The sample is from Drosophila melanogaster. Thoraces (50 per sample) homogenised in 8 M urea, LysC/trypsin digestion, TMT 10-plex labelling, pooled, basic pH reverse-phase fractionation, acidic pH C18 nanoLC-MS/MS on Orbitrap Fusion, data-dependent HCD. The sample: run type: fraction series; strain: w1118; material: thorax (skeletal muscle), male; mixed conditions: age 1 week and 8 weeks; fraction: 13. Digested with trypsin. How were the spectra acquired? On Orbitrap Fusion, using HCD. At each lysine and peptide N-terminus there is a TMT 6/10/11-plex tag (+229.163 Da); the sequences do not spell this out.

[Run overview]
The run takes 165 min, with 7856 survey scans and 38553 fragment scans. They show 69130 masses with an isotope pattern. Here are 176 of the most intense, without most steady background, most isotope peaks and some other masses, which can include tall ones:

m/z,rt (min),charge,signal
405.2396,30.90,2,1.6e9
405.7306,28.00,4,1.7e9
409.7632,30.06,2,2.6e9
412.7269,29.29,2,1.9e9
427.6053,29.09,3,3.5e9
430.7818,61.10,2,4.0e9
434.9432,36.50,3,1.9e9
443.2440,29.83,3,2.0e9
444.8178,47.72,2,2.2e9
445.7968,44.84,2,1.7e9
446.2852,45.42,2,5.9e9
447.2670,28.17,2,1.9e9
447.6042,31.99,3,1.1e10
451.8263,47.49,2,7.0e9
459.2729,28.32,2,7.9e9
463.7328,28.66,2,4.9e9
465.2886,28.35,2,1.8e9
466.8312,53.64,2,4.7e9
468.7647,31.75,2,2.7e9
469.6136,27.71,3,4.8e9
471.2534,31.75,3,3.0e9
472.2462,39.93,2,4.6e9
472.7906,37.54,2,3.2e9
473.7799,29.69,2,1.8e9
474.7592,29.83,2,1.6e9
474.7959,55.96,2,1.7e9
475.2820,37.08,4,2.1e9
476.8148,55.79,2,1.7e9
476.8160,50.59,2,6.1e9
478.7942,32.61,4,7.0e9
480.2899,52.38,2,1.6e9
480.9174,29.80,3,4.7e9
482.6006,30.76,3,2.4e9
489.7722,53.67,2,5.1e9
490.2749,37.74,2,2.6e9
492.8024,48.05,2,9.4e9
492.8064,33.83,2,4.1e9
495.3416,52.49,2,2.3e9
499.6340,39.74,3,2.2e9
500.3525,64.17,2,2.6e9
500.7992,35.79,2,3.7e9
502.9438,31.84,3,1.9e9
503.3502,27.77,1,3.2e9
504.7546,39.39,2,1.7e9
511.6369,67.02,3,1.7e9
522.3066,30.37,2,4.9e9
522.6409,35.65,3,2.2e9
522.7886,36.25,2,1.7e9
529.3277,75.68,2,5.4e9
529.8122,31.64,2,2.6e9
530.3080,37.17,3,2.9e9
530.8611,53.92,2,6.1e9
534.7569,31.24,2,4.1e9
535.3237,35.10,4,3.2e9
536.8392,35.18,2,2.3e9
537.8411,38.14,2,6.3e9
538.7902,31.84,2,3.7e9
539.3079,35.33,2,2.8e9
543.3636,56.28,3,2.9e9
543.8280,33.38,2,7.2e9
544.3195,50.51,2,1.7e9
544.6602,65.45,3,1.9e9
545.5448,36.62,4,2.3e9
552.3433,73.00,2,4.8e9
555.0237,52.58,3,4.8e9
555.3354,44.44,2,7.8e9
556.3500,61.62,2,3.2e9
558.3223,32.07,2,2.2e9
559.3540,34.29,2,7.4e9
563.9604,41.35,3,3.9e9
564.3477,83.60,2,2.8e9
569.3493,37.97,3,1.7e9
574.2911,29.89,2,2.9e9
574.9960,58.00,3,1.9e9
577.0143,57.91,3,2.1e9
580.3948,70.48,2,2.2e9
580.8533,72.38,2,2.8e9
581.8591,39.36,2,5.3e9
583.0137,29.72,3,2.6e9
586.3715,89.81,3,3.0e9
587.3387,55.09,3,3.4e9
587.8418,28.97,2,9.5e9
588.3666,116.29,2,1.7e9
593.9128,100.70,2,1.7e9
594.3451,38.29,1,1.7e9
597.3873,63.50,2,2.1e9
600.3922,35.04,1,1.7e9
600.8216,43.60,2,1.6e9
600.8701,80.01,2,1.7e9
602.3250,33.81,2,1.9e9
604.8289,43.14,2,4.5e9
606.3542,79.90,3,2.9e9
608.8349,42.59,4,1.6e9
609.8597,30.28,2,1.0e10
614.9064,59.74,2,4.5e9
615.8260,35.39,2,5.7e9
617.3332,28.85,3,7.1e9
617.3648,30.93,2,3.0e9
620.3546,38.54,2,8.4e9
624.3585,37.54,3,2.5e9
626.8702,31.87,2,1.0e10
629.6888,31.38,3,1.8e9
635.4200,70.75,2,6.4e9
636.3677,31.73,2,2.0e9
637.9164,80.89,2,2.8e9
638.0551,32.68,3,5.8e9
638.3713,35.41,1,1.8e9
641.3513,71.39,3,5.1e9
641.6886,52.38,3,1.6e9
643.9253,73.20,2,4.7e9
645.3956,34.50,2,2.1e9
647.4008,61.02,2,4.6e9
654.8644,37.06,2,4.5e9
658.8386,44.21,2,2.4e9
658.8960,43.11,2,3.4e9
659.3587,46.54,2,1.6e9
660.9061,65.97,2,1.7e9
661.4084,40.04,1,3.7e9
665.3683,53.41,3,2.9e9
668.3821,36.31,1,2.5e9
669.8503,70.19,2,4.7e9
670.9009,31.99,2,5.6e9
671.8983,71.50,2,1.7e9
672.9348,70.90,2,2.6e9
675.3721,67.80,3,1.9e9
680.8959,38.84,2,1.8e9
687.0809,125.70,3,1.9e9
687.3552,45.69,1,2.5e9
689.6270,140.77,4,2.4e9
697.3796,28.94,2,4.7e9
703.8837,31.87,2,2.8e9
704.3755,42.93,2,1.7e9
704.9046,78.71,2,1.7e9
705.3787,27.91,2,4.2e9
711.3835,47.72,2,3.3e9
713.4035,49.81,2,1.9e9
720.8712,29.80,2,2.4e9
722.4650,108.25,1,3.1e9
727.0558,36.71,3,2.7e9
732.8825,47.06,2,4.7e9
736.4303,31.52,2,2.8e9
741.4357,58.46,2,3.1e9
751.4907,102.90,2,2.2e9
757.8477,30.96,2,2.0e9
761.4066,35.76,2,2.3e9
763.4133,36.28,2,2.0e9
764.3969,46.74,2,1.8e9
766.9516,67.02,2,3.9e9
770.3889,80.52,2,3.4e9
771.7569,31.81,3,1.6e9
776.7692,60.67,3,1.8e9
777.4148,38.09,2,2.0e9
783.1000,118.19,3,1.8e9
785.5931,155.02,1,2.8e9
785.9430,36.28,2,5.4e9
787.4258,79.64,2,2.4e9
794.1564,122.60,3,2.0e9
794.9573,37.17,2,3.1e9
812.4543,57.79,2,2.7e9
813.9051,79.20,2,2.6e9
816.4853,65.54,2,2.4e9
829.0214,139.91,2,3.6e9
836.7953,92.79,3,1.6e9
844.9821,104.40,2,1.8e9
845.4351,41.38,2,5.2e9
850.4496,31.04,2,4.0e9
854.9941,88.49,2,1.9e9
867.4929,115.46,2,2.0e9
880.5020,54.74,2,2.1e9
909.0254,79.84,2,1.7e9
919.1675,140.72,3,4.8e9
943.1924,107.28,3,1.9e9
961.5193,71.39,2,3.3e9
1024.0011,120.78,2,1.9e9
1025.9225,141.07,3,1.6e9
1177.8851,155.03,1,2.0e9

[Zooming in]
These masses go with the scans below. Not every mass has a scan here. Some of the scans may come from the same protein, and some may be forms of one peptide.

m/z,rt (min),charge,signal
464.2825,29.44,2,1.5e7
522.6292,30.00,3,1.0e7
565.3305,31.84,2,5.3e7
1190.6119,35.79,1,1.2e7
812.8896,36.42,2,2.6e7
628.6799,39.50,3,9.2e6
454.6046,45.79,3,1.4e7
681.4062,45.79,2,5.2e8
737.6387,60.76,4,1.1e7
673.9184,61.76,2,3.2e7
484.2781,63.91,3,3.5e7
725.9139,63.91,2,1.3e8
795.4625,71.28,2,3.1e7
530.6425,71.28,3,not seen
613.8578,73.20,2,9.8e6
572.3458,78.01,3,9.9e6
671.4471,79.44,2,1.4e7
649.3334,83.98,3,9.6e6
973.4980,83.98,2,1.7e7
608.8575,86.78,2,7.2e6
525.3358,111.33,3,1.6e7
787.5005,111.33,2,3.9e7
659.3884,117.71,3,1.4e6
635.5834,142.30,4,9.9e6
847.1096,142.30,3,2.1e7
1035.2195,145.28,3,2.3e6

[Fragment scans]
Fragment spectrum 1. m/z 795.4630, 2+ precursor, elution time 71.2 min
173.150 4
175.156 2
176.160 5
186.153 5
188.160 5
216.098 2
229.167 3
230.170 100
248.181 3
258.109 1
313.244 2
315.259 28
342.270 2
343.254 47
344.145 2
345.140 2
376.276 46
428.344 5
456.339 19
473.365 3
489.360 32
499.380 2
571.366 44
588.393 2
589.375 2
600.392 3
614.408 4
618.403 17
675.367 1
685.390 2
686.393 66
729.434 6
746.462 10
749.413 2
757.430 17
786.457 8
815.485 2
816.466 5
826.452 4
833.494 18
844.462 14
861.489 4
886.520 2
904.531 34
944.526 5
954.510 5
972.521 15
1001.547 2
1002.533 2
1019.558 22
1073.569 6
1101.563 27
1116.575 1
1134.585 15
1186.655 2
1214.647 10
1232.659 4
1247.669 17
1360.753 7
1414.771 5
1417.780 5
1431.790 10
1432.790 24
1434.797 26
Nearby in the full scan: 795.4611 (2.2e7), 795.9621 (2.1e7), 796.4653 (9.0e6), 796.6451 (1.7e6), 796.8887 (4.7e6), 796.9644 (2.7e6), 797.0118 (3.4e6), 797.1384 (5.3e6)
Sequence: LLDDASQELK
Confidence in the match: confident, 99%
Protein: Elongation of very long chain fatty acids protein (BcDNA:GH22993, A0A0B4KF65)
Marked peaks: 376.28: y1; 489.36: y2; 618.40: y3; 746.46: y4; 833.49: y5; 904.53: y6; 1019.56: y7; 1134.59: y8; 1247.67: y9; 343.25: b1; 456.34: b2; 571.37: b3; 686.39: b4; 757.43: b5; 844.46: b6; 972.52: b7; 1101.56: b8; 1214.65: b9; 600.39: y3-H2O; 729.43: y4-NH3; 815.49: y5-H2O; 816.47: y5-NH3; 886.52: y6-H2O; 1001.55: y7-H2O; 1002.53: y7-NH3; 1116.58: y8-H2O; 826.45: b6-H2O; 954.51: b7-H2O; 315.26: a1; 428.34: a2; 944.53: a7; 1073.57: a8; 1186.66: a9; 786.46: precursor-H2O^2+; 216.10: internal-SQ; 258.11: internal-QE; 344.15: internal-LDD; 345.14: internal-SQE; 230.17: cleaved tag

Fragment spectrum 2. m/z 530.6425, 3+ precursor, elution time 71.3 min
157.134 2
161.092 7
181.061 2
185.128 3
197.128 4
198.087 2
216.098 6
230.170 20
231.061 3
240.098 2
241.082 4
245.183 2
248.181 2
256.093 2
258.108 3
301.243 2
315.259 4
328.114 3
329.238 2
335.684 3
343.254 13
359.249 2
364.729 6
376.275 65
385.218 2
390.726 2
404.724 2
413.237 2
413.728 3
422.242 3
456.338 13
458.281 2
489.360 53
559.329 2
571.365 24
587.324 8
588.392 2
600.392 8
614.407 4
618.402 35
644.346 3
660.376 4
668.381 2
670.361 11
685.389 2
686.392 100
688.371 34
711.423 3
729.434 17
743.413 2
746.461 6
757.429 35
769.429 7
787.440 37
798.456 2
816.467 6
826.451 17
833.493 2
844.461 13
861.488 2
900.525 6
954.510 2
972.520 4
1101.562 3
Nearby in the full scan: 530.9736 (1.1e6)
The same neutral mass as scan 1, at another charge and at about the same time. Shared peaks include scan 1's b6, b7, b8, y1, y2, y3, y4 and y5.
Sequence: LLDDASQELK
Confidence in the match: confident, 99%
Protein: Elongation of very long chain fatty acids protein (BcDNA:GH22993, A0A0B4KF65)
Marked peaks: 376.28: y1; 489.36: y2; 245.18: y2^2+; 618.40: y3; 746.46: y4; 833.49: y5; 343.25: b1; 456.34: b2; 571.37: b3; 686.39: b4; 757.43: b5; 844.46: b6; 972.52: b7; 1101.56: b8; 359.25: y1-NH3; 600.39: y3-H2O; 729.43: y4-NH3; 364.73: y4-H2O^2+; 816.47: y5-NH3; 668.38: b4-H2O; 826.45: b6-H2O; 954.51: b7-H2O; 315.26: a1; 198.09: internal-SQ-H2O; 216.10: internal-SQ; 231.06: internal-DD; 240.10: internal-QE-H2O; 258.11: internal-QE; 230.17: cleaved tag

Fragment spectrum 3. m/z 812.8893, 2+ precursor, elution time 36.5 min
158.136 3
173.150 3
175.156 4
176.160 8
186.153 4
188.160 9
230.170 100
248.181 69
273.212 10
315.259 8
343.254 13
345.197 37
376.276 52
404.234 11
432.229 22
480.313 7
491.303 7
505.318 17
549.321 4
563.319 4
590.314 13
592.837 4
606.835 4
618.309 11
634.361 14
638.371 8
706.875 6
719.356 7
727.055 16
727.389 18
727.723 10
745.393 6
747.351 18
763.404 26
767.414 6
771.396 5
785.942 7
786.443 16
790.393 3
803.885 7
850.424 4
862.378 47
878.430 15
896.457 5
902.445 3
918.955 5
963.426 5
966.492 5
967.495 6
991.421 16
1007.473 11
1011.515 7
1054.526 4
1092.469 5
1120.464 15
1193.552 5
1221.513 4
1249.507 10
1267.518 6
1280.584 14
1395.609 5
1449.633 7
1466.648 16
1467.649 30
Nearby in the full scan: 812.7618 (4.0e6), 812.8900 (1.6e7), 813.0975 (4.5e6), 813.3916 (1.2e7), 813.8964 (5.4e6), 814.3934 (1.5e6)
Sequence: DSWEDEEEK
Confidence in the match: confident, 99%
Protein: Eukaryotic translation initiation factor 3 subunit J (eIF3j, Q7K550)
Marked peaks: 376.28: y1; 505.32: y2; 634.36: y3; 763.40: y4; 878.43: y5; 1007.47: y6; 1193.55: y7; 1280.58: y8; 345.20: b1; 432.23: b2; 618.31: b3; 747.35: b4; 862.38: b5; 991.42: b6; 1120.46: b7; 1249.51: b8; 745.39: y4-H2O; 404.23: a2; 590.31: a3; 719.36: a4; 963.43: a6; 1092.47: a7; 1221.51: a8; 803.89: precursor-H2O^2+; 230.17: cleaved tag

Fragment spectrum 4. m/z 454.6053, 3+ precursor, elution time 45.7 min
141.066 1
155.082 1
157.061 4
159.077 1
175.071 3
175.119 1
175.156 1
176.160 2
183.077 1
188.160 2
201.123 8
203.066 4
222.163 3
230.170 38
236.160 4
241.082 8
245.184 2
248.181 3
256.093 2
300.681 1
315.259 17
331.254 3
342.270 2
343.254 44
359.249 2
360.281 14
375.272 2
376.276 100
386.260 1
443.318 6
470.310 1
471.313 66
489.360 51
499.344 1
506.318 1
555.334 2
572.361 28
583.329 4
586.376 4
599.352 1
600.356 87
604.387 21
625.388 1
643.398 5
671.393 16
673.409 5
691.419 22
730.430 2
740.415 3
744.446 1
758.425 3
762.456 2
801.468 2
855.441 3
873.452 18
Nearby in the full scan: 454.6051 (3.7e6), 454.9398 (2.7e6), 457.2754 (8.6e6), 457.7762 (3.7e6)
Sequence: IQEASDLK
Confidence in the match: confident, 99%
Protein: Eukaryotic translation initiation factor 3 subunit J (eIF3j, Q7K550)
Marked peaks: 376.28: y1; 489.36: y2; 245.18: y2^2+; 604.39: y3; 691.42: y4; 762.46: y5; 343.25: b1; 471.31: b2; 600.36: b3; 671.39: b4; 758.43: b5; 873.45: b6; 359.25: y1-NH3; 586.38: y3-H2O; 673.41: y4-H2O; 744.45: y5-H2O; 583.33: b3-NH3; 740.42: b5-H2O; 855.44: b6-H2O; 315.26: a1; 443.32: a2; 572.36: a3; 643.40: a4; 730.43: a5; 141.07: internal-AS-H2O; 159.08: internal-AS; 175.07: internal-SD-CO; 203.07: internal-SD; 230.17: cleaved tag

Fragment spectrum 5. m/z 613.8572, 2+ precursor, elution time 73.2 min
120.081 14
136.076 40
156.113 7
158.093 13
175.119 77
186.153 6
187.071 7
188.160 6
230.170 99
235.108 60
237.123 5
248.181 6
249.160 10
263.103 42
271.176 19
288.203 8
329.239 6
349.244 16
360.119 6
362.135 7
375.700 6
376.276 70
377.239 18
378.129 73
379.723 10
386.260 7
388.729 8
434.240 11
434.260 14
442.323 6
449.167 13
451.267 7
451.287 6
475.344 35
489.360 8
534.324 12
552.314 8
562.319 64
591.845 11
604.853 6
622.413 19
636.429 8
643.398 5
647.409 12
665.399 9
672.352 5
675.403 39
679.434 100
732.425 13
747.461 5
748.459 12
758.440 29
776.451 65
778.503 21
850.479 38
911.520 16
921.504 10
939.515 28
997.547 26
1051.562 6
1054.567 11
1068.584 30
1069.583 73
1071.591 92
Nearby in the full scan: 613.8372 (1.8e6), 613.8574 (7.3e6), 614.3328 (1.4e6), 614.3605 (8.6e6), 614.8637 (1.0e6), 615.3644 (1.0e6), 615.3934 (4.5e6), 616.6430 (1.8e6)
Sequence: FGQLTYLR
Confidence in the match: confident, 99%
Protein: Elongation factor G, mitochondrial (mEFG1, Q9VM33)
Marked peaks: 175.12: y1; 288.20: y2; 451.27: y3; 552.31: y4; 665.40: y5; 850.48: y7; 377.24: b1; 434.26: b2; 562.32: b3; 675.40: b4; 776.45: b5; 939.52: b6; 158.09: y1-NH3; 271.18: y2-NH3; 434.24: y3-NH3; 758.44: b5-H2O; 921.50: b6-H2O; 349.24: a1; 534.32: a3; 647.41: a4; 748.46: a5; 911.52: a6; 604.85: precursor-H2O^2+; 120.08: F immonium; 136.08: Y immonium; 230.17: cleaved tag

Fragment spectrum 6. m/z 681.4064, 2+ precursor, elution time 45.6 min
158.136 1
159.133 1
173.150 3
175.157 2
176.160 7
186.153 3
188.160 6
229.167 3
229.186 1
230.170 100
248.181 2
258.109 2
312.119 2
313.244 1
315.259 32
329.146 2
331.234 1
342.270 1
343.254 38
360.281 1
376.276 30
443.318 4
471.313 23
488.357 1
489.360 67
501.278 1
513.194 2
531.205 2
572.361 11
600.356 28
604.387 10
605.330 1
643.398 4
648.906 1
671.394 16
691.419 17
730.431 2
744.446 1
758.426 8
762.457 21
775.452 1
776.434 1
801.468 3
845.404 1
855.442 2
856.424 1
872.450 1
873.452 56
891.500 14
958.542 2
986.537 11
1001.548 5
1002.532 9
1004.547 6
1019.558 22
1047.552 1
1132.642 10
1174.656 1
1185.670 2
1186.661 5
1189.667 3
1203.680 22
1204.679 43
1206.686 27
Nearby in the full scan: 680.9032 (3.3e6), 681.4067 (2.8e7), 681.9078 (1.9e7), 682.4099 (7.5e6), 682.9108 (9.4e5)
Same neutral mass as scan 4, in a different charge state and at about the same time. Shared peaks include that scan's b4, b5, b6, y1, y2, y3, y4 and y5.
Sequence: IQEASDLK
Confidence in the match: confident, 99%
Protein: Eukaryotic translation initiation factor 3 subunit J (eIF3j, Q7K550)
Marked peaks: 376.28: y1; 489.36: y2; 604.39: y3; 691.42: y4; 762.46: y5; 891.50: y6; 1019.56: y7; 343.25: b1; 471.31: b2; 600.36: b3; 671.39: b4; 758.43: b5; 873.45: b6; 986.54: b7; 744.45: y5-H2O; 1001.55: y7-H2O; 1002.53: y7-NH3; 501.28: y7-H2O^2+; 855.44: b6-H2O; 856.42: b6-NH3; 315.26: a1; 443.32: a2; 572.36: a3; 643.40: a4; 730.43: a5; 958.54: a7; 258.11: internal-QE; 329.15: internal-QEA; 230.17: cleaved tag

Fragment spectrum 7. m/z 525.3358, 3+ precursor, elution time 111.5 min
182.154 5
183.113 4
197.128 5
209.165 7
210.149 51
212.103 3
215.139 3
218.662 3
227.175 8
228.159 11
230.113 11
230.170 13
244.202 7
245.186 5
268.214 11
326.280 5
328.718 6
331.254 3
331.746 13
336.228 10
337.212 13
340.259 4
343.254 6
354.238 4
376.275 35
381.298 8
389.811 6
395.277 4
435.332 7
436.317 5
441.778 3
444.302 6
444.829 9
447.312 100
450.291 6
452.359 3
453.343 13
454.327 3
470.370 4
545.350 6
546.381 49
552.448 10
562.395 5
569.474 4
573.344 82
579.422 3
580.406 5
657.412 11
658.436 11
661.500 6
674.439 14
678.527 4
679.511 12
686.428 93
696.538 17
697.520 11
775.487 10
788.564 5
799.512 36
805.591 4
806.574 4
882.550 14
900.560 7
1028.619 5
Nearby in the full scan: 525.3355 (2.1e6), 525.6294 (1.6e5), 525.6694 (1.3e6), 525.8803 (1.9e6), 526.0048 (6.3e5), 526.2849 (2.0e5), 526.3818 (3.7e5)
Sequence: LTEILTQVAK
Confidence in the match: confident, 99%
Protein: Exportin-2 (Cse1, Q9XZU1)
Marked peaks: 376.28: y1; 447.31: y2; 546.38: y3; 674.44: y4; 775.49: y5; 343.25: b1; 444.30: b2; 573.34: b3; 686.43: b4; 799.51: b5; 900.56: b6; 1028.62: b7; 657.41: y4-NH3; 882.55: b6-H2O; 545.35: a3; 658.44: a4; 197.13: internal-LT-H2O; 212.10: internal-TQ-H2O; 215.14: internal-LT; 227.18: internal-IL; 230.11: internal-TQ; 230.17: cleaved tag

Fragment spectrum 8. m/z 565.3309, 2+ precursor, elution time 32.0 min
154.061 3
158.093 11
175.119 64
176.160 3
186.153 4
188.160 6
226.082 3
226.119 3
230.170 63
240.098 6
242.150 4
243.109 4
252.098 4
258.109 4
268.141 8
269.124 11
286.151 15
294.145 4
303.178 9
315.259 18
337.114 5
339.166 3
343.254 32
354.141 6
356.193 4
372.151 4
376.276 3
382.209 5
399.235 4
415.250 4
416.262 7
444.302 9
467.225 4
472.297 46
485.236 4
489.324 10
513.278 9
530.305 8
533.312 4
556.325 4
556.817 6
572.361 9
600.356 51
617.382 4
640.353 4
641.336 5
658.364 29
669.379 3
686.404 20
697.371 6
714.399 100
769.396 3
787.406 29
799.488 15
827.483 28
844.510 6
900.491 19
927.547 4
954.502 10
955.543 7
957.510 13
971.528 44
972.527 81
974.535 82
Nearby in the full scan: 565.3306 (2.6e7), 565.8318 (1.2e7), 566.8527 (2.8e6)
Sequence: LEQNLQR
Confidence in the match: confident, 99%
Protein: Uncharacterized protein, isoform D (CG15655, Q9W2L7)
Marked peaks: 175.12: y1; 303.18: y2; 416.26: y3; 530.31: y4; 658.36: y5; 787.41: y6; 343.25: b1; 472.30: b2; 600.36: b3; 714.40: b4; 827.48: b5; 955.54: b6; 158.09: y1-NH3; 286.15: y2-NH3; 399.24: y3-NH3; 513.28: y4-NH3; 641.34: y5-NH3; 769.40: y6-H2O; 697.37: b4-NH3; 315.26: a1; 444.30: a2; 572.36: a3; 686.40: a4; 799.49: a5; 927.55: a6; 556.33: precursor-H2O^2+; 556.82: precursor-NH3^2+; 240.10: internal-EQ-H2O; 242.15: internal-LQ; 243.11: internal-QN; 258.11: internal-EQ; 354.14: internal-EQN-H2O; 356.19: internal-QNL; 372.15: internal-EQN; 485.24: internal-EQNL; 230.17: cleaved tag

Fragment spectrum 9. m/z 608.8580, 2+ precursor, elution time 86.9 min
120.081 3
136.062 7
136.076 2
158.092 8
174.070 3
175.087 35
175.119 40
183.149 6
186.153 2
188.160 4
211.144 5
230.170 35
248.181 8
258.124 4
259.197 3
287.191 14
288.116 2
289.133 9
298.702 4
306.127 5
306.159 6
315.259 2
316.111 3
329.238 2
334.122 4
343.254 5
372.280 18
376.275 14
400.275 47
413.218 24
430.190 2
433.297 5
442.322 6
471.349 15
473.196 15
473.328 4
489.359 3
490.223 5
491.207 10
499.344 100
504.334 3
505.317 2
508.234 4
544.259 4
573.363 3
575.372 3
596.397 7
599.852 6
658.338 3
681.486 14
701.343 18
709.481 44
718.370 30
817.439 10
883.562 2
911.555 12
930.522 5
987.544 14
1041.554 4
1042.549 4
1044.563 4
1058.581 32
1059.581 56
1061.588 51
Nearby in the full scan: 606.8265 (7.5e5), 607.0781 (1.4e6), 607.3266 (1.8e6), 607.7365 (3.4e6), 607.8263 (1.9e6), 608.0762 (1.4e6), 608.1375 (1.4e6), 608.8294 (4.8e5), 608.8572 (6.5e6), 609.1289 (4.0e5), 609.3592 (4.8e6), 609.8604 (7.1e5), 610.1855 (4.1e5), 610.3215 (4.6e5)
Sequence: GLVPLW(+15.99)MR
Confidence in the match: confident, 99%
Protein: Phosphate carrier protein, mitochondrial (Mpcp1, Q7JUS9)
Marked peaks: 175.12: y1; 306.16: y2; 508.23: y3; 718.37: y5; 817.44: y6; 930.52: y7; 287.19: b1; 400.28: b2; 499.34: b3; 596.40: b4; 709.48: b5; 911.56: b6; 158.09: y1-NH3; 289.13: y2-NH3; 490.22: y3-H2O; 491.21: y3-NH3; 701.34: y5-NH3; 259.20: a1; 372.28: a2; 471.35: a3; 681.49: a5; 883.56: a6; 599.85: precursor-H2O^2+; 183.15: internal-PL-CO; 211.14: internal-PL; 306.13: internal-W(+15.99)M-CO; 334.12: internal-W(+15.99)M; 413.22: internal-PLW(+15.99); 544.26: internal-PLW(+15.99)M; 230.17: cleaved tag

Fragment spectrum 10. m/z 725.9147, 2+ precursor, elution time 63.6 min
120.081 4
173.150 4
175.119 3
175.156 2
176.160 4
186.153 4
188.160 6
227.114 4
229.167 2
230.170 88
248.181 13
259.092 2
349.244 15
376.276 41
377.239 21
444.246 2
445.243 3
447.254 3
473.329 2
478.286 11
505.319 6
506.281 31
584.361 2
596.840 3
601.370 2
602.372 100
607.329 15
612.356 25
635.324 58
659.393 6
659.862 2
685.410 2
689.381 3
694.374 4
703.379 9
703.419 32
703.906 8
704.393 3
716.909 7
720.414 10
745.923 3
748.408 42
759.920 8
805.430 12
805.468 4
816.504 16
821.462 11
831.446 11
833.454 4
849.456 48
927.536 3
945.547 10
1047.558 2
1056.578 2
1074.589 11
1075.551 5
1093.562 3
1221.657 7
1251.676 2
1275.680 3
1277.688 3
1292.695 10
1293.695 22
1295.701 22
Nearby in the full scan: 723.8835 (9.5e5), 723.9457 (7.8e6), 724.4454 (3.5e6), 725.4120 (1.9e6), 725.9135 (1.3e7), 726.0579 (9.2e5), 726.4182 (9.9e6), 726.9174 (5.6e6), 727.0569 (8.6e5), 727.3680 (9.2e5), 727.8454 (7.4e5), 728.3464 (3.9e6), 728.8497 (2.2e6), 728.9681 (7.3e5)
Sequence: FEELTPEK
Confidence in the match: confident, 99%
Protein: T-complex protein 1 subunit epsilon (CCT5, Q7KKI0)
Marked peaks: 376.28: y1; 505.32: y2; 602.37: y3; 703.42: y4; 816.50: y5; 945.55: y6; 1074.59: y7; 377.24: b1; 506.28: b2; 635.32: b3; 748.41: b4; 849.46: b5; 1075.55: b7; 584.36: y3-H2O; 685.41: y4-H2O; 927.54: y6-H2O; 1056.58: y7-H2O; 831.45: b5-H2O; 349.24: a1; 478.29: a2; 607.33: a3; 720.41: a4; 821.46: a5; 1047.56: a7; 716.91: precursor-H2O^2+; 259.09: internal-EE; 120.08: F immonium; 230.17: cleaved tag

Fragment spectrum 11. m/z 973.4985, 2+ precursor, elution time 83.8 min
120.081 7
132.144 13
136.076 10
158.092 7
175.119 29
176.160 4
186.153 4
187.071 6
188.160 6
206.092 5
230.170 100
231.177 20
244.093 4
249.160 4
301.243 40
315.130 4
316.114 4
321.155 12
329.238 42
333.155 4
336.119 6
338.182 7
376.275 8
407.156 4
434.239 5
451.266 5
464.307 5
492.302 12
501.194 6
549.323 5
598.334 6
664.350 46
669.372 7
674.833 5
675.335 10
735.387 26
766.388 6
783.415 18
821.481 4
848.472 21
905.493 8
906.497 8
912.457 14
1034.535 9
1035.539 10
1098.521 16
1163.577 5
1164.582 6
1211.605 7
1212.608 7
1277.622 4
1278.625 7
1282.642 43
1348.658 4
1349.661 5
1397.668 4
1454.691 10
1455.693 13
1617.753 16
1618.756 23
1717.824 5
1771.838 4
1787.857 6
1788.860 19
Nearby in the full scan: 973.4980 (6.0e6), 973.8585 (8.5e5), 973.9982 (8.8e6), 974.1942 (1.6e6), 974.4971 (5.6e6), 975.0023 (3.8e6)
Sequence: VYGDAIGEENAFLYR
Confidence in the match: confident, 99%
Protein: Phosphate carrier protein, mitochondrial (Mpcp1, Q7JUS9)
Marked peaks: 175.12: y1; 338.18: y2; 451.27: y3; 598.33: y4; 669.37: y5; 783.42: y6; 912.46: y7; 1098.52: y9; 1211.61: y10; 1282.64: y11; 1397.67: y12; 1454.69: y13; 1617.75: y14; 329.24: b1; 492.30: b2; 549.32: b3; 664.35: b4; 735.39: b5; 848.47: b6; 905.49: b7; 1034.54: b8; 1163.58: b9; 1277.62: b10; 1348.66: b11; 158.09: y1-NH3; 321.16: y2-NH3; 434.24: y3-NH3; 766.39: y6-NH3; 301.24: a1; 464.31: a2; 187.07: internal-DA; 244.09: internal-EN; 315.13: internal-ENA; 316.11: internal-GEE; 333.16: internal-NAF; 336.12: internal-YGD; 407.16: internal-YGDA; 120.08: F immonium; 136.08: Y immonium; 230.17: cleaved tag; 906.50: b7 M+1; 1035.54: b8 M+1; 1164.58: b9 M+1; 1212.61: y10 M+1; 1349.66: b11 M+1; 1455.69: y13 M+1; 1618.76: y14 M+1

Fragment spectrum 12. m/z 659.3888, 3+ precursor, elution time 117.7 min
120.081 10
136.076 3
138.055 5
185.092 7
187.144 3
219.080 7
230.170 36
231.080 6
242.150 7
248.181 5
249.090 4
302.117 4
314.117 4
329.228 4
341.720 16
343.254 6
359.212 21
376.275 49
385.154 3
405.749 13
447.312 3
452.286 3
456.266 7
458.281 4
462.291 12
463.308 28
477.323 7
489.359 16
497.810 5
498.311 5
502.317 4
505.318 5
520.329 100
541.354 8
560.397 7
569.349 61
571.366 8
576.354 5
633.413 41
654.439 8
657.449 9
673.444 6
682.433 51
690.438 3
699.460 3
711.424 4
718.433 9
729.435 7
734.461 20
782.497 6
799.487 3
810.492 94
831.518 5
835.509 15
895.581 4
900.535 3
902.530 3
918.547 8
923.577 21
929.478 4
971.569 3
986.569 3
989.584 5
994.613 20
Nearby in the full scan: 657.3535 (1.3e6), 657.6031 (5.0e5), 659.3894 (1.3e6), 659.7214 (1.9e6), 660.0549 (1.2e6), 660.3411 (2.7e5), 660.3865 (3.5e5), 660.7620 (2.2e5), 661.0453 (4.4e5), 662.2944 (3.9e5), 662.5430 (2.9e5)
Sequence: EPLIQIAM(+15.99)TTLGSK
Confidence in the match: confident, 99%
Protein: T-complex protein 1 subunit epsilon (CCT5, Q7KKI0)
Marked peaks: 376.28: y1; 463.31: y2; 520.33: y3; 633.41: y4; 734.46: y5; 835.51: y6; 359.21: b1; 456.27: b2; 569.35: b3; 682.43: b4; 810.49: b5; 923.58: b6; 994.61: b7; 502.32: y3-H2O; 918.55: y7-CH4SO; 989.58: y8-CH4SO; 541.35: a3; 654.44: a4; 782.50: a5; 895.58: a6; 219.08: internal-AM(+15.99); 231.08: internal-M(+15.99)T-H2O; 242.15: internal-IQ; 249.09: internal-M(+15.99)T; 452.29: internal-PLIQ; 230.17: cleaved tag

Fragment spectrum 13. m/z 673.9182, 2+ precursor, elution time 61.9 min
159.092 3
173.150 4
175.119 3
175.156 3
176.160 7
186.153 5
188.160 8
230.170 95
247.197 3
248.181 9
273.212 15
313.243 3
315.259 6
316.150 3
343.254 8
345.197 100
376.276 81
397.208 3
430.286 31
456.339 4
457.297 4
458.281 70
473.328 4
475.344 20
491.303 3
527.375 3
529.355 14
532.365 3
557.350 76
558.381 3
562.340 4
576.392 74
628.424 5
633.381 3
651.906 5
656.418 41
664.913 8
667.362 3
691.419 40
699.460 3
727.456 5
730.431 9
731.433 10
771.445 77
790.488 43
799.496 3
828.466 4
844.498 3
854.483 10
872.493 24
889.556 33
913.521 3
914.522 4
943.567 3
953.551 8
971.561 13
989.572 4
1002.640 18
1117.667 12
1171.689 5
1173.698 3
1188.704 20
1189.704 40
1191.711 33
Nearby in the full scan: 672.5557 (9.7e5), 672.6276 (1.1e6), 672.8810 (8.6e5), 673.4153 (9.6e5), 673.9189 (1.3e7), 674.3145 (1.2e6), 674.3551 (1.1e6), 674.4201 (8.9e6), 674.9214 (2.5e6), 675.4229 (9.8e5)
Sequence: DIVVDTVK
Confidence in the match: confident, 99%
Protein: Peroxin 11 (Pex11ab, Q7JZE1)
Marked peaks: 376.28: y1; 475.34: y2; 576.39: y3; 691.42: y4; 790.49: y5; 889.56: y6; 1002.64: y7; 345.20: b1; 458.28: b2; 557.35: b3; 656.42: b4; 771.45: b5; 872.49: b6; 971.56: b7; 558.38: y3-H2O; 854.48: b6-H2O; 953.55: b7-H2O; 430.29: a2; 529.36: a3; 628.42: a4; 844.50: a6; 943.57: a7; 664.91: precursor-H2O^2+; 316.15: internal-VDT; 230.17: cleaved tag

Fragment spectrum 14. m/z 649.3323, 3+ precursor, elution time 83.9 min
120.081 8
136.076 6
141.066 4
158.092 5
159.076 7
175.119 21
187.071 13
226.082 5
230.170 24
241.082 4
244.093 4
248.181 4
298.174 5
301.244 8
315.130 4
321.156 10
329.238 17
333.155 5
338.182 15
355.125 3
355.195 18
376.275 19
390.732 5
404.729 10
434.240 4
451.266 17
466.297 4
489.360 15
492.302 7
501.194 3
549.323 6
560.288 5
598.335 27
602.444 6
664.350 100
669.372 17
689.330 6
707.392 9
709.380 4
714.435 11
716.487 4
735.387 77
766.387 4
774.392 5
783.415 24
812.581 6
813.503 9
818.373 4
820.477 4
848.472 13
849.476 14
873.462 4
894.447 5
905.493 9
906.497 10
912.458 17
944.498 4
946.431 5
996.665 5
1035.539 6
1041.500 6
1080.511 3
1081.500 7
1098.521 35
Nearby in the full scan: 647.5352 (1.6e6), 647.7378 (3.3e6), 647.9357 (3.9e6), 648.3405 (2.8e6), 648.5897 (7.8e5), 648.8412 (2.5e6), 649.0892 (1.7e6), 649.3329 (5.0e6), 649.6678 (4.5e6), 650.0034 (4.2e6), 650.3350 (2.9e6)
Same neutral mass as scan 11, in a different charge state and at about the same time. Recurring here: that scan's y1, y2, y3, y4, y5, y6, y7 and y9.
Sequence: VYGDAIGEENAFLYR
Confidence in the match: confident, 99%
Protein: Phosphate carrier protein, mitochondrial (Mpcp1, Q7JUS9)
Marked peaks: 175.12: y1; 338.18: y2; 451.27: y3; 598.34: y4; 669.37: y5; 783.42: y6; 912.46: y7; 1041.50: y8; 1098.52: y9; 329.24: b1; 492.30: b2; 549.32: b3; 664.35: b4; 735.39: b5; 848.47: b6; 905.49: b7; 158.09: y1-NH3; 321.16: y2-NH3; 434.24: y3-NH3; 766.39: y6-NH3; 894.45: y7-H2O; 1080.51: y9-H2O; 1081.50: y9-NH3; 301.24: a1; 707.39: a5; 820.48: a6; 159.08: internal-DA-CO; 187.07: internal-DA; 226.08: internal-EN-H2O; 244.09: internal-EN; 315.13: internal-ENA; 333.16: internal-NAF; 120.08: F immonium; 136.08: Y immonium; 230.17: cleaved tag; 849.48: b6 M+1; 906.50: b7 M+1

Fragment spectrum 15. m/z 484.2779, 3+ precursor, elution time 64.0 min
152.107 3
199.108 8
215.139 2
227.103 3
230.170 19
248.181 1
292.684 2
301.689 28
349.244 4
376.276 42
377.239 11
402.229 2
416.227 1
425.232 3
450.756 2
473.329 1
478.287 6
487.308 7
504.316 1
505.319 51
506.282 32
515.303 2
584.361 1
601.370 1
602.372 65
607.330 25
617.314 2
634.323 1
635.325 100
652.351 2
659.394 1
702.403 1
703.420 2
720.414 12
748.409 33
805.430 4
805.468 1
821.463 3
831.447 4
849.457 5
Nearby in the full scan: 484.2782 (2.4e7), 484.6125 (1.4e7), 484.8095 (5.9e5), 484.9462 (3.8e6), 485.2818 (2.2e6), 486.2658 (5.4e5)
Same neutral mass as scan 10, in a different charge state and at about the same time. Shared peaks include scan 10's b2, b3, b4, b5, y1, y2, y3 and y4.
Sequence: FEELTPEK
Confidence in the match: confident, 99%
Protein: T-complex protein 1 subunit epsilon (CCT5, Q7KKI0)
Marked peaks: 376.28: y1; 505.32: y2; 602.37: y3; 301.69: y3^2+; 703.42: y4; 377.24: b1; 506.28: b2; 635.33: b3; 748.41: b4; 849.46: b5; 487.31: y2-H2O; 584.36: y3-H2O; 292.68: y3-H2O^2+; 617.31: b3-H2O; 831.45: b5-H2O; 349.24: a1; 478.29: a2; 607.33: a3; 720.41: a4; 821.46: a5; 199.11: internal-TP; 215.14: internal-LT; 227.10: internal-PE; 230.17: cleaved tag

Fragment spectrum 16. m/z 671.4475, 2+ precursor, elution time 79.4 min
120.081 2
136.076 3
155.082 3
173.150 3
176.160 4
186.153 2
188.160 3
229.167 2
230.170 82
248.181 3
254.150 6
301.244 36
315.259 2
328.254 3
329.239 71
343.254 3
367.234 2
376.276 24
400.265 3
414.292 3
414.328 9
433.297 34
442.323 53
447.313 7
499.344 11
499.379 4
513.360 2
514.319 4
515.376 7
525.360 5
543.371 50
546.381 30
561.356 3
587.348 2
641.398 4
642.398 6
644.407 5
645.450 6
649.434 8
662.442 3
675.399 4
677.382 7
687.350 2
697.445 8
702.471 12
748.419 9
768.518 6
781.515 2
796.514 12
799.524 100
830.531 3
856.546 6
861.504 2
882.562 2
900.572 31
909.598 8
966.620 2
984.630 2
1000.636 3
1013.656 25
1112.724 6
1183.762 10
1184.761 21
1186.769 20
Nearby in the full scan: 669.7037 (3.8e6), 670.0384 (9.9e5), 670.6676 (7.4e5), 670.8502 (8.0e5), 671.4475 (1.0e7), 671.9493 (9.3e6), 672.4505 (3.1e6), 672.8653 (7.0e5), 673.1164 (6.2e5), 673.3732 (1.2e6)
Sequence: VITPGVLGK
Confidence in the match: confident, 99%
Protein: Reduction in Cnn dots 1, isoform E (Rcd1, A0A0B4KF25)
Marked peaks: 376.28: y1; 433.30: y2; 546.38: y3; 645.45: y4; 702.47: y5; 799.52: y6; 400.27: y6^2+; 900.57: y7; 1013.66: y8; 329.24: b1; 442.32: b2; 543.37: b3; 697.45: b5; 796.51: b6; 909.60: b7; 966.62: b8; 882.56: y7-H2O; 525.36: b3-H2O; 301.24: a1; 414.33: a2; 515.38: a3; 768.52: a6; 662.44: precursor-H2O^2+; 155.08: internal-PG; 254.15: internal-PGV; 367.23: internal-PGVL; 230.17: cleaved tag

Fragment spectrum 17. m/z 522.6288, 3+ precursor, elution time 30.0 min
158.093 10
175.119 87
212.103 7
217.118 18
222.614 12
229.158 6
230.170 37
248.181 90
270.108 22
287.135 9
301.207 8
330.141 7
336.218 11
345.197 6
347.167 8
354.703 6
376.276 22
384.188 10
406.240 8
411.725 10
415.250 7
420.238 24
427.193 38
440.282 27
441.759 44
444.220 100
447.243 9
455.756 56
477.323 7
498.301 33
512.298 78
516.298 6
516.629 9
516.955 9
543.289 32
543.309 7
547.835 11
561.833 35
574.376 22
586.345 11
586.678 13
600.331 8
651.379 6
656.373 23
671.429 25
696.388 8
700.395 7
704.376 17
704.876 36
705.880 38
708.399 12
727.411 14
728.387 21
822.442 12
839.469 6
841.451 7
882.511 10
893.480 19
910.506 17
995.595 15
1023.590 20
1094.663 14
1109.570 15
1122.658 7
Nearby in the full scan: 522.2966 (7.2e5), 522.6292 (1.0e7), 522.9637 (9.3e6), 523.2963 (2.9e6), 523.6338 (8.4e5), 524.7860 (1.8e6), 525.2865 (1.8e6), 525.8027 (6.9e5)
Sequence: ARPNGNALVPGDR
Confidence in the match: confident, 99%
Protein: Echinoid (ed, Q9BN17)
Marked peaks: 175.12: y1; 347.17: y3; 444.22: y4; 222.61: y4^2+; 543.29: y5; 656.37: y6; 727.41: y7; 841.45: y8; 1109.57: y11; 301.21: b1; 229.16: b2^2+; 839.47: b6; 420.24: b6^2+; 910.51: b7; 455.76: b7^2+; 1023.59: b8; 512.30: b8^2+; 1122.66: b9; 561.83: b9^2+; 696.39: b12^2+; 158.09: y1-NH3; 330.14: y3-NH3; 427.19: y4-NH3; 440.28: b2-NH3; 651.38: b4-NH3; 708.40: b5-NH3; 354.70: b5-NH3^2+; 822.44: b6-NH3; 411.73: b6-NH3^2+; 893.48: b7-NH3; 447.24: b7-NH3^2+; 882.51: a7; 995.60: a8; 1094.66: a9; 516.63: precursor-H2O^3+; 516.96: precursor-NH3^3+; 212.10: internal-PN; 270.11: internal-PGD; 230.17: cleaved tag

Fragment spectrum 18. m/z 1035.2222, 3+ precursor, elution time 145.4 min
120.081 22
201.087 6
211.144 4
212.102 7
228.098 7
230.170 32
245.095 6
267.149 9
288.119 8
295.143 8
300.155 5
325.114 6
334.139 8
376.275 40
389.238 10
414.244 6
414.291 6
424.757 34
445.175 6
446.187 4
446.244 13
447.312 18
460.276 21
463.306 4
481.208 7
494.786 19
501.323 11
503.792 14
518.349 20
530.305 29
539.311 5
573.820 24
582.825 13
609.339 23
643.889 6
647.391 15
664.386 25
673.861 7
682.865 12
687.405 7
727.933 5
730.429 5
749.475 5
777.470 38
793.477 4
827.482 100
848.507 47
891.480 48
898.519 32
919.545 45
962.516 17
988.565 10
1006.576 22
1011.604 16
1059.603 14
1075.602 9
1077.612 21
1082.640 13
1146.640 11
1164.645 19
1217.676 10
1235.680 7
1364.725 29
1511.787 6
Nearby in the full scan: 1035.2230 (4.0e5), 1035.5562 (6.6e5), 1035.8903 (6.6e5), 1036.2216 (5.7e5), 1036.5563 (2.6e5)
Sequence: TGLYLAASASAEFFADIALAPM(+15.99)EAAK
Confidence in the match: confident, 99%
Protein: Phosphate carrier protein, mitochondrial (Mpcp1, Q7JUS9)
Marked peaks: 376.28: y1; 447.31: y2; 518.35: y3; 647.39: y4; 891.48: y6; 446.24: y6^2+; 962.52: y7; 1075.60: y8; 1146.64: y9; 573.82: y9^2+; 501.32: b3; 664.39: b4; 777.47: b5; 848.51: b6; 919.55: b7; 1006.58: b8; 1077.61: b9; 1164.65: b10; 1235.68: b11; 1364.73: b12; 1511.79: b13; 730.43: y5-CH4SO; 827.48: y6-CH4SO; 414.24: y6-CH4SO^2+; 898.52: y7-CH4SO; 1011.60: y8-CH4SO; 1082.64: y9-CH4SO; 988.57: b8-H2O; 1059.60: b9-H2O; 1217.68: b11-H2O; 749.48: a5; 201.09: internal-AE; 245.10: internal-PM(+15.99); 267.15: internal-FF-CO; 288.12: internal-SAE; 295.14: internal-FF; 300.16: internal-ADI; 334.14: internal-FAD; 445.18: internal-APM(+15.99)E; 481.21: internal-FFAD; 120.08: F immonium; 230.17: cleaved tag

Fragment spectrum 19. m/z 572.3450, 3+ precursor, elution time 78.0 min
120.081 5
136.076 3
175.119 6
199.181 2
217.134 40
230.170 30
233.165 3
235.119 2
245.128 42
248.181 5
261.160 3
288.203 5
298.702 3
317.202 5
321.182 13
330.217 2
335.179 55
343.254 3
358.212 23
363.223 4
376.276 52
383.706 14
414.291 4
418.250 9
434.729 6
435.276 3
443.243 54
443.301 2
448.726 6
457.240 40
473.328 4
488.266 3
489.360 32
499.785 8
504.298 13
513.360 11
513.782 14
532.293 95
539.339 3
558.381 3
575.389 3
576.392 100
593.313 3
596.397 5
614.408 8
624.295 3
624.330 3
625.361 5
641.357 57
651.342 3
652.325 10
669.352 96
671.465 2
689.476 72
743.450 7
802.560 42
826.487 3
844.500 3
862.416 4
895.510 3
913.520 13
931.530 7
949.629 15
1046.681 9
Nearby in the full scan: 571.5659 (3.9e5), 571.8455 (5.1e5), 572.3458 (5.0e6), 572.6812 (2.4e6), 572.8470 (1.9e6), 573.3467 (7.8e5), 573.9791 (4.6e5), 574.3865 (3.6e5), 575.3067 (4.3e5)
Sequence: STNHPFLISLK
Confidence in the match: confident, 99%
Protein: RAC serine/threonine-protein kinase (Akt, Q8INB9)
Marked peaks: 376.28: y1; 489.36: y2; 576.39: y3; 689.48: y4; 802.56: y5; 949.63: y6; 1046.68: y7; 317.20: b1; 418.25: b2; 532.29: b3; 669.35: b4; 335.18: b4^2+; 383.71: b5^2+; 457.24: b6^2+; 513.78: b7^2+; 558.38: y3-H2O; 671.47: y4-H2O; 651.34: b4-H2O; 652.33: b4-NH3; 448.73: b6-NH3^2+; 504.30: a3; 641.36: a4; 217.13: internal-PF-CO; 233.17: internal-FL-CO; 235.12: internal-HP; 245.13: internal-PF; 261.16: internal-FL; 358.21: internal-PFL; 120.08: F immonium; 230.17: cleaved tag

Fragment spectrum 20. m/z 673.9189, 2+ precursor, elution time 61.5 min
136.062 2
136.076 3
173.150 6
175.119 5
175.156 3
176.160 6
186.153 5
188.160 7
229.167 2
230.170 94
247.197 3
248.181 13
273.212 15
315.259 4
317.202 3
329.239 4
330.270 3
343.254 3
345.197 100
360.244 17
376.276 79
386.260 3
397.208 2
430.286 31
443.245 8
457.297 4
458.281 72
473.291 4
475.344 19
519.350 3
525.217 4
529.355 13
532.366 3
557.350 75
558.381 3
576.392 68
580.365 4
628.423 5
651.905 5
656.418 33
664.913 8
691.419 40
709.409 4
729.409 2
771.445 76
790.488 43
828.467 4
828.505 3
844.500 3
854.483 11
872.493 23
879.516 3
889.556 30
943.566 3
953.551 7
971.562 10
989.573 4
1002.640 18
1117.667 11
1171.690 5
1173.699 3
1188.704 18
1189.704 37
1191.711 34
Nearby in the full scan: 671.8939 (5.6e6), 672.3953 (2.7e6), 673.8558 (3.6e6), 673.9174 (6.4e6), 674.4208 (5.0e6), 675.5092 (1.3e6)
Same precursor as scan 13 and at about the same time. Recurring here: that scan's b7, y1, y2, y3, y4, y5, y6 and y7.
Sequence: DIVVDTVK
Confidence in the match: confident, 99%
Protein: Peroxin 11 (Pex11ab, Q7JZE1)
Marked peaks: 376.28: y1; 475.34: y2; 576.39: y3; 691.42: y4; 790.49: y5; 889.56: y6; 1002.64: y7; 345.20: b1; 458.28: b2; 557.35: b3; 656.42: b4; 771.45: b5; 872.49: b6; 971.56: b7; 558.38: y3-H2O; 854.48: b6-H2O; 953.55: b7-H2O; 317.20: a1; 430.29: a2; 529.36: a3; 628.42: a4; 844.50: a6; 943.57: a7; 664.91: precursor-H2O^2+; 230.17: cleaved tag

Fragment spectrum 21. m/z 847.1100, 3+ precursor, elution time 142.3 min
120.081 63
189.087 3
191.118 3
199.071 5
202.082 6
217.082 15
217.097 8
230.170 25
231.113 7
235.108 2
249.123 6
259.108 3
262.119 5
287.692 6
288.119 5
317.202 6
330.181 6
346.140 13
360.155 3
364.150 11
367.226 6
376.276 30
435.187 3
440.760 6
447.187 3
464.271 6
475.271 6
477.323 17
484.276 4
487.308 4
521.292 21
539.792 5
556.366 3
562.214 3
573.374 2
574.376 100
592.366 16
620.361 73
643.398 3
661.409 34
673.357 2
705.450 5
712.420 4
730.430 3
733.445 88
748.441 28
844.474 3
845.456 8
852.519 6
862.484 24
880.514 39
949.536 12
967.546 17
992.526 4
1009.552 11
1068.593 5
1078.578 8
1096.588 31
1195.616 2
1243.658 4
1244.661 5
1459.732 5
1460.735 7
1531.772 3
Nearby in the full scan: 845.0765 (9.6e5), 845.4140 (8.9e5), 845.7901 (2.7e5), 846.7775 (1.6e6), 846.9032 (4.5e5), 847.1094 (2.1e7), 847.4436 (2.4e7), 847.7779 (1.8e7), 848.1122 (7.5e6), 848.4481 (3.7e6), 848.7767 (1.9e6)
Sequence: SFGVLFSEFTDAFNSSPTK
Confidence in the match: confident, 99%
Protein: Hermes, isoform A (hrm, Q7JWI7)
Marked peaks: 376.28: y1; 477.32: y2; 574.38: y3; 287.69: y3^2+; 661.41: y4; 748.44: y5; 862.48: y6; 1009.55: y7; 1195.62: y9; 317.20: b1; 464.27: b2; 521.29: b3; 620.36: b4; 733.45: b5; 880.51: b6; 967.55: b7; 1096.59: b8; 1243.66: b9; 1459.73: b11; 556.37: y3-H2O; 643.40: y4-H2O; 730.43: y5-H2O; 844.47: y6-H2O; 845.46: y6-NH3; 992.53: y7-NH3; 949.54: b7-H2O; 1078.58: b8-H2O; 592.37: a4; 705.45: a5; 852.52: a6; 1068.59: a8; 189.09: internal-SE-CO; 199.07: internal-SE-H2O; 202.08: internal-NS; 217.08: internal-SE; 217.10: internal-FS-H2O; 231.11: internal-FT-H2O; 235.11: internal-FS; 249.12: internal-FT; 262.12: internal-FN; 288.12: internal-TDA; 346.14: internal-FSE-H2O; 364.15: internal-FSE; 435.19: internal-FTDA; 120.08: F immonium; 230.17: cleaved tag; 1244.66: b9 M+1; 1460.74: b11 M+1

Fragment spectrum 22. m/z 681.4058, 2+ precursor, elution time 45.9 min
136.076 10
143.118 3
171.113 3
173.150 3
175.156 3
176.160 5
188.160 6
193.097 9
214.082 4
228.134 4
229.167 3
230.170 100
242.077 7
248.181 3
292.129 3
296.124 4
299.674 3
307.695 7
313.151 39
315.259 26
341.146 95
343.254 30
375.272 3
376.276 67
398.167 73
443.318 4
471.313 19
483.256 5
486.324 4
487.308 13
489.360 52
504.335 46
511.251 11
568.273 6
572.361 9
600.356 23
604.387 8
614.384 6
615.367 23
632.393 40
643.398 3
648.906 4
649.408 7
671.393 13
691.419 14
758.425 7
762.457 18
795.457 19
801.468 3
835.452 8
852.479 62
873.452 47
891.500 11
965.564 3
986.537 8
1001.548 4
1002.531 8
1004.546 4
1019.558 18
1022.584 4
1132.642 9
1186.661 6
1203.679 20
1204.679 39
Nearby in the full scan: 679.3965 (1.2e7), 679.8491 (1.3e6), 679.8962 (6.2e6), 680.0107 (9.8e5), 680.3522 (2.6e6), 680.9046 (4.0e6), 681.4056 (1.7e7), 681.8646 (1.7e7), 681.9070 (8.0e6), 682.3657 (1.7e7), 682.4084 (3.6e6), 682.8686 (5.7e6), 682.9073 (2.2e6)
The same precursor as scan 6 and at about the same time. Shared peaks include that scan's b7, y1, y2, y3, y4, y5, y6 and y7.
Sequence: IQEASDLK
Confidence in the match: confident, 99%
Protein: Eukaryotic translation initiation factor 3 subunit J (eIF3j, Q7K550)
Marked peaks: 376.28: y1; 489.36: y2; 604.39: y3; 691.42: y4; 762.46: y5; 891.50: y6; 1019.56: y7; 343.25: b1; 471.31: b2; 600.36: b3; 671.39: b4; 758.43: b5; 873.45: b6; 986.54: b7; 1001.55: y7-H2O; 1002.53: y7-NH3; 315.26: a1; 443.32: a2; 572.36: a3; 643.40: a4; 230.17: cleaved tag

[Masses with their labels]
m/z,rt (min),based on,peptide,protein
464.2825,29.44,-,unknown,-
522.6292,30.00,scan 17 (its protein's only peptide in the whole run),ARPNGNALVPGDR,Echinoid (Q9BN17) (rests on one peptide)
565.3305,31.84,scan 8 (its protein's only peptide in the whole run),LEQNLQR,"Uncharacterized protein, isoform D (Q9W2L7) (rests on one peptide)"
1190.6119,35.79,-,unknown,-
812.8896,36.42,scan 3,DSWEDEEEK,eIF3j
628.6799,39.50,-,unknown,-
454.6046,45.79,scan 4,IQEASDLK,eIF3j
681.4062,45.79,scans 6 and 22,IQEASDLK,eIF3j
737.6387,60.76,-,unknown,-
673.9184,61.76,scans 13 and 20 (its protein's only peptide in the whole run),DIVVDTVK,Pex11ab (rests on one peptide)
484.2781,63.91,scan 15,FEELTPEK,CCT5
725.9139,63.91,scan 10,FEELTPEK,CCT5
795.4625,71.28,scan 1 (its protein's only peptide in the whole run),LLDDASQELK,Elongation of very long chain fatty acids protein (A0A0B4KF65) (rests on one peptide)
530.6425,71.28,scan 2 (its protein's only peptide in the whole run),LLDDASQELK,Elongation of very long chain fatty acids protein (A0A0B4KF65) (rests on one peptide)
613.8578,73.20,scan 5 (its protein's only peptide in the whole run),FGQLTYLR,mEFG1 (rests on one peptide)
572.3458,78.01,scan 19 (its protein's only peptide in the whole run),STNHPFLISLK,Akt (rests on one peptide)
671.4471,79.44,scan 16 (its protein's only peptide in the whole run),VITPGVLGK,Rcd1 (rests on one peptide)
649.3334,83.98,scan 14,VYGDAIGEENAFLYR,Mpcp1
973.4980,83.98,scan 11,VYGDAIGEENAFLYR,Mpcp1
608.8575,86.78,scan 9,GLVPLW(+15.99)MR,Mpcp1
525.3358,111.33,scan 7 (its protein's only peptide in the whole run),LTEILTQVAK,Cse1 (rests on one peptide)
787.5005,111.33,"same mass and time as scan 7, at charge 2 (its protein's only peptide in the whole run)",LTEILTQVAK,Cse1 (rests on one peptide)
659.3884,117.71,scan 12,EPLIQIAM(+15.99)TTLGSK,CCT5
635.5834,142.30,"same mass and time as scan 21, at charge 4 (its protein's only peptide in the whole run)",SFGVLFSEFTDAFNSSPTK,hrm (rests on one peptide)
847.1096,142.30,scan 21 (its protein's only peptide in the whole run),SFGVLFSEFTDAFNSSPTK,hrm (rests on one peptide)
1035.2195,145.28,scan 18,TGLYLAASASAEFFADIALAPM(+15.99)EAAK,Mpcp1

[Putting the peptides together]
- Scans 3, 4, 6 and 22: 2 peptides of Eukaryotic translation initiation factor 3 subunit J (eIF3j, Q7K550). These scans cover residues 37-45 and 103-110 of its 236 residues.
- Scans 9, 11, 14 and 18: 3 peptides of Phosphate carrier protein, mitochondrial (Mpcp1, Q7JUS9). These scans cover residues 157-197 and 229-236 of its 374 residues.
- Scans 10, 12 and 15: 2 peptides of T-complex protein 1 subunit epsilon (CCT5, Q7KKI0). These scans cover residues 164-177 and 346-353 of its 542 residues.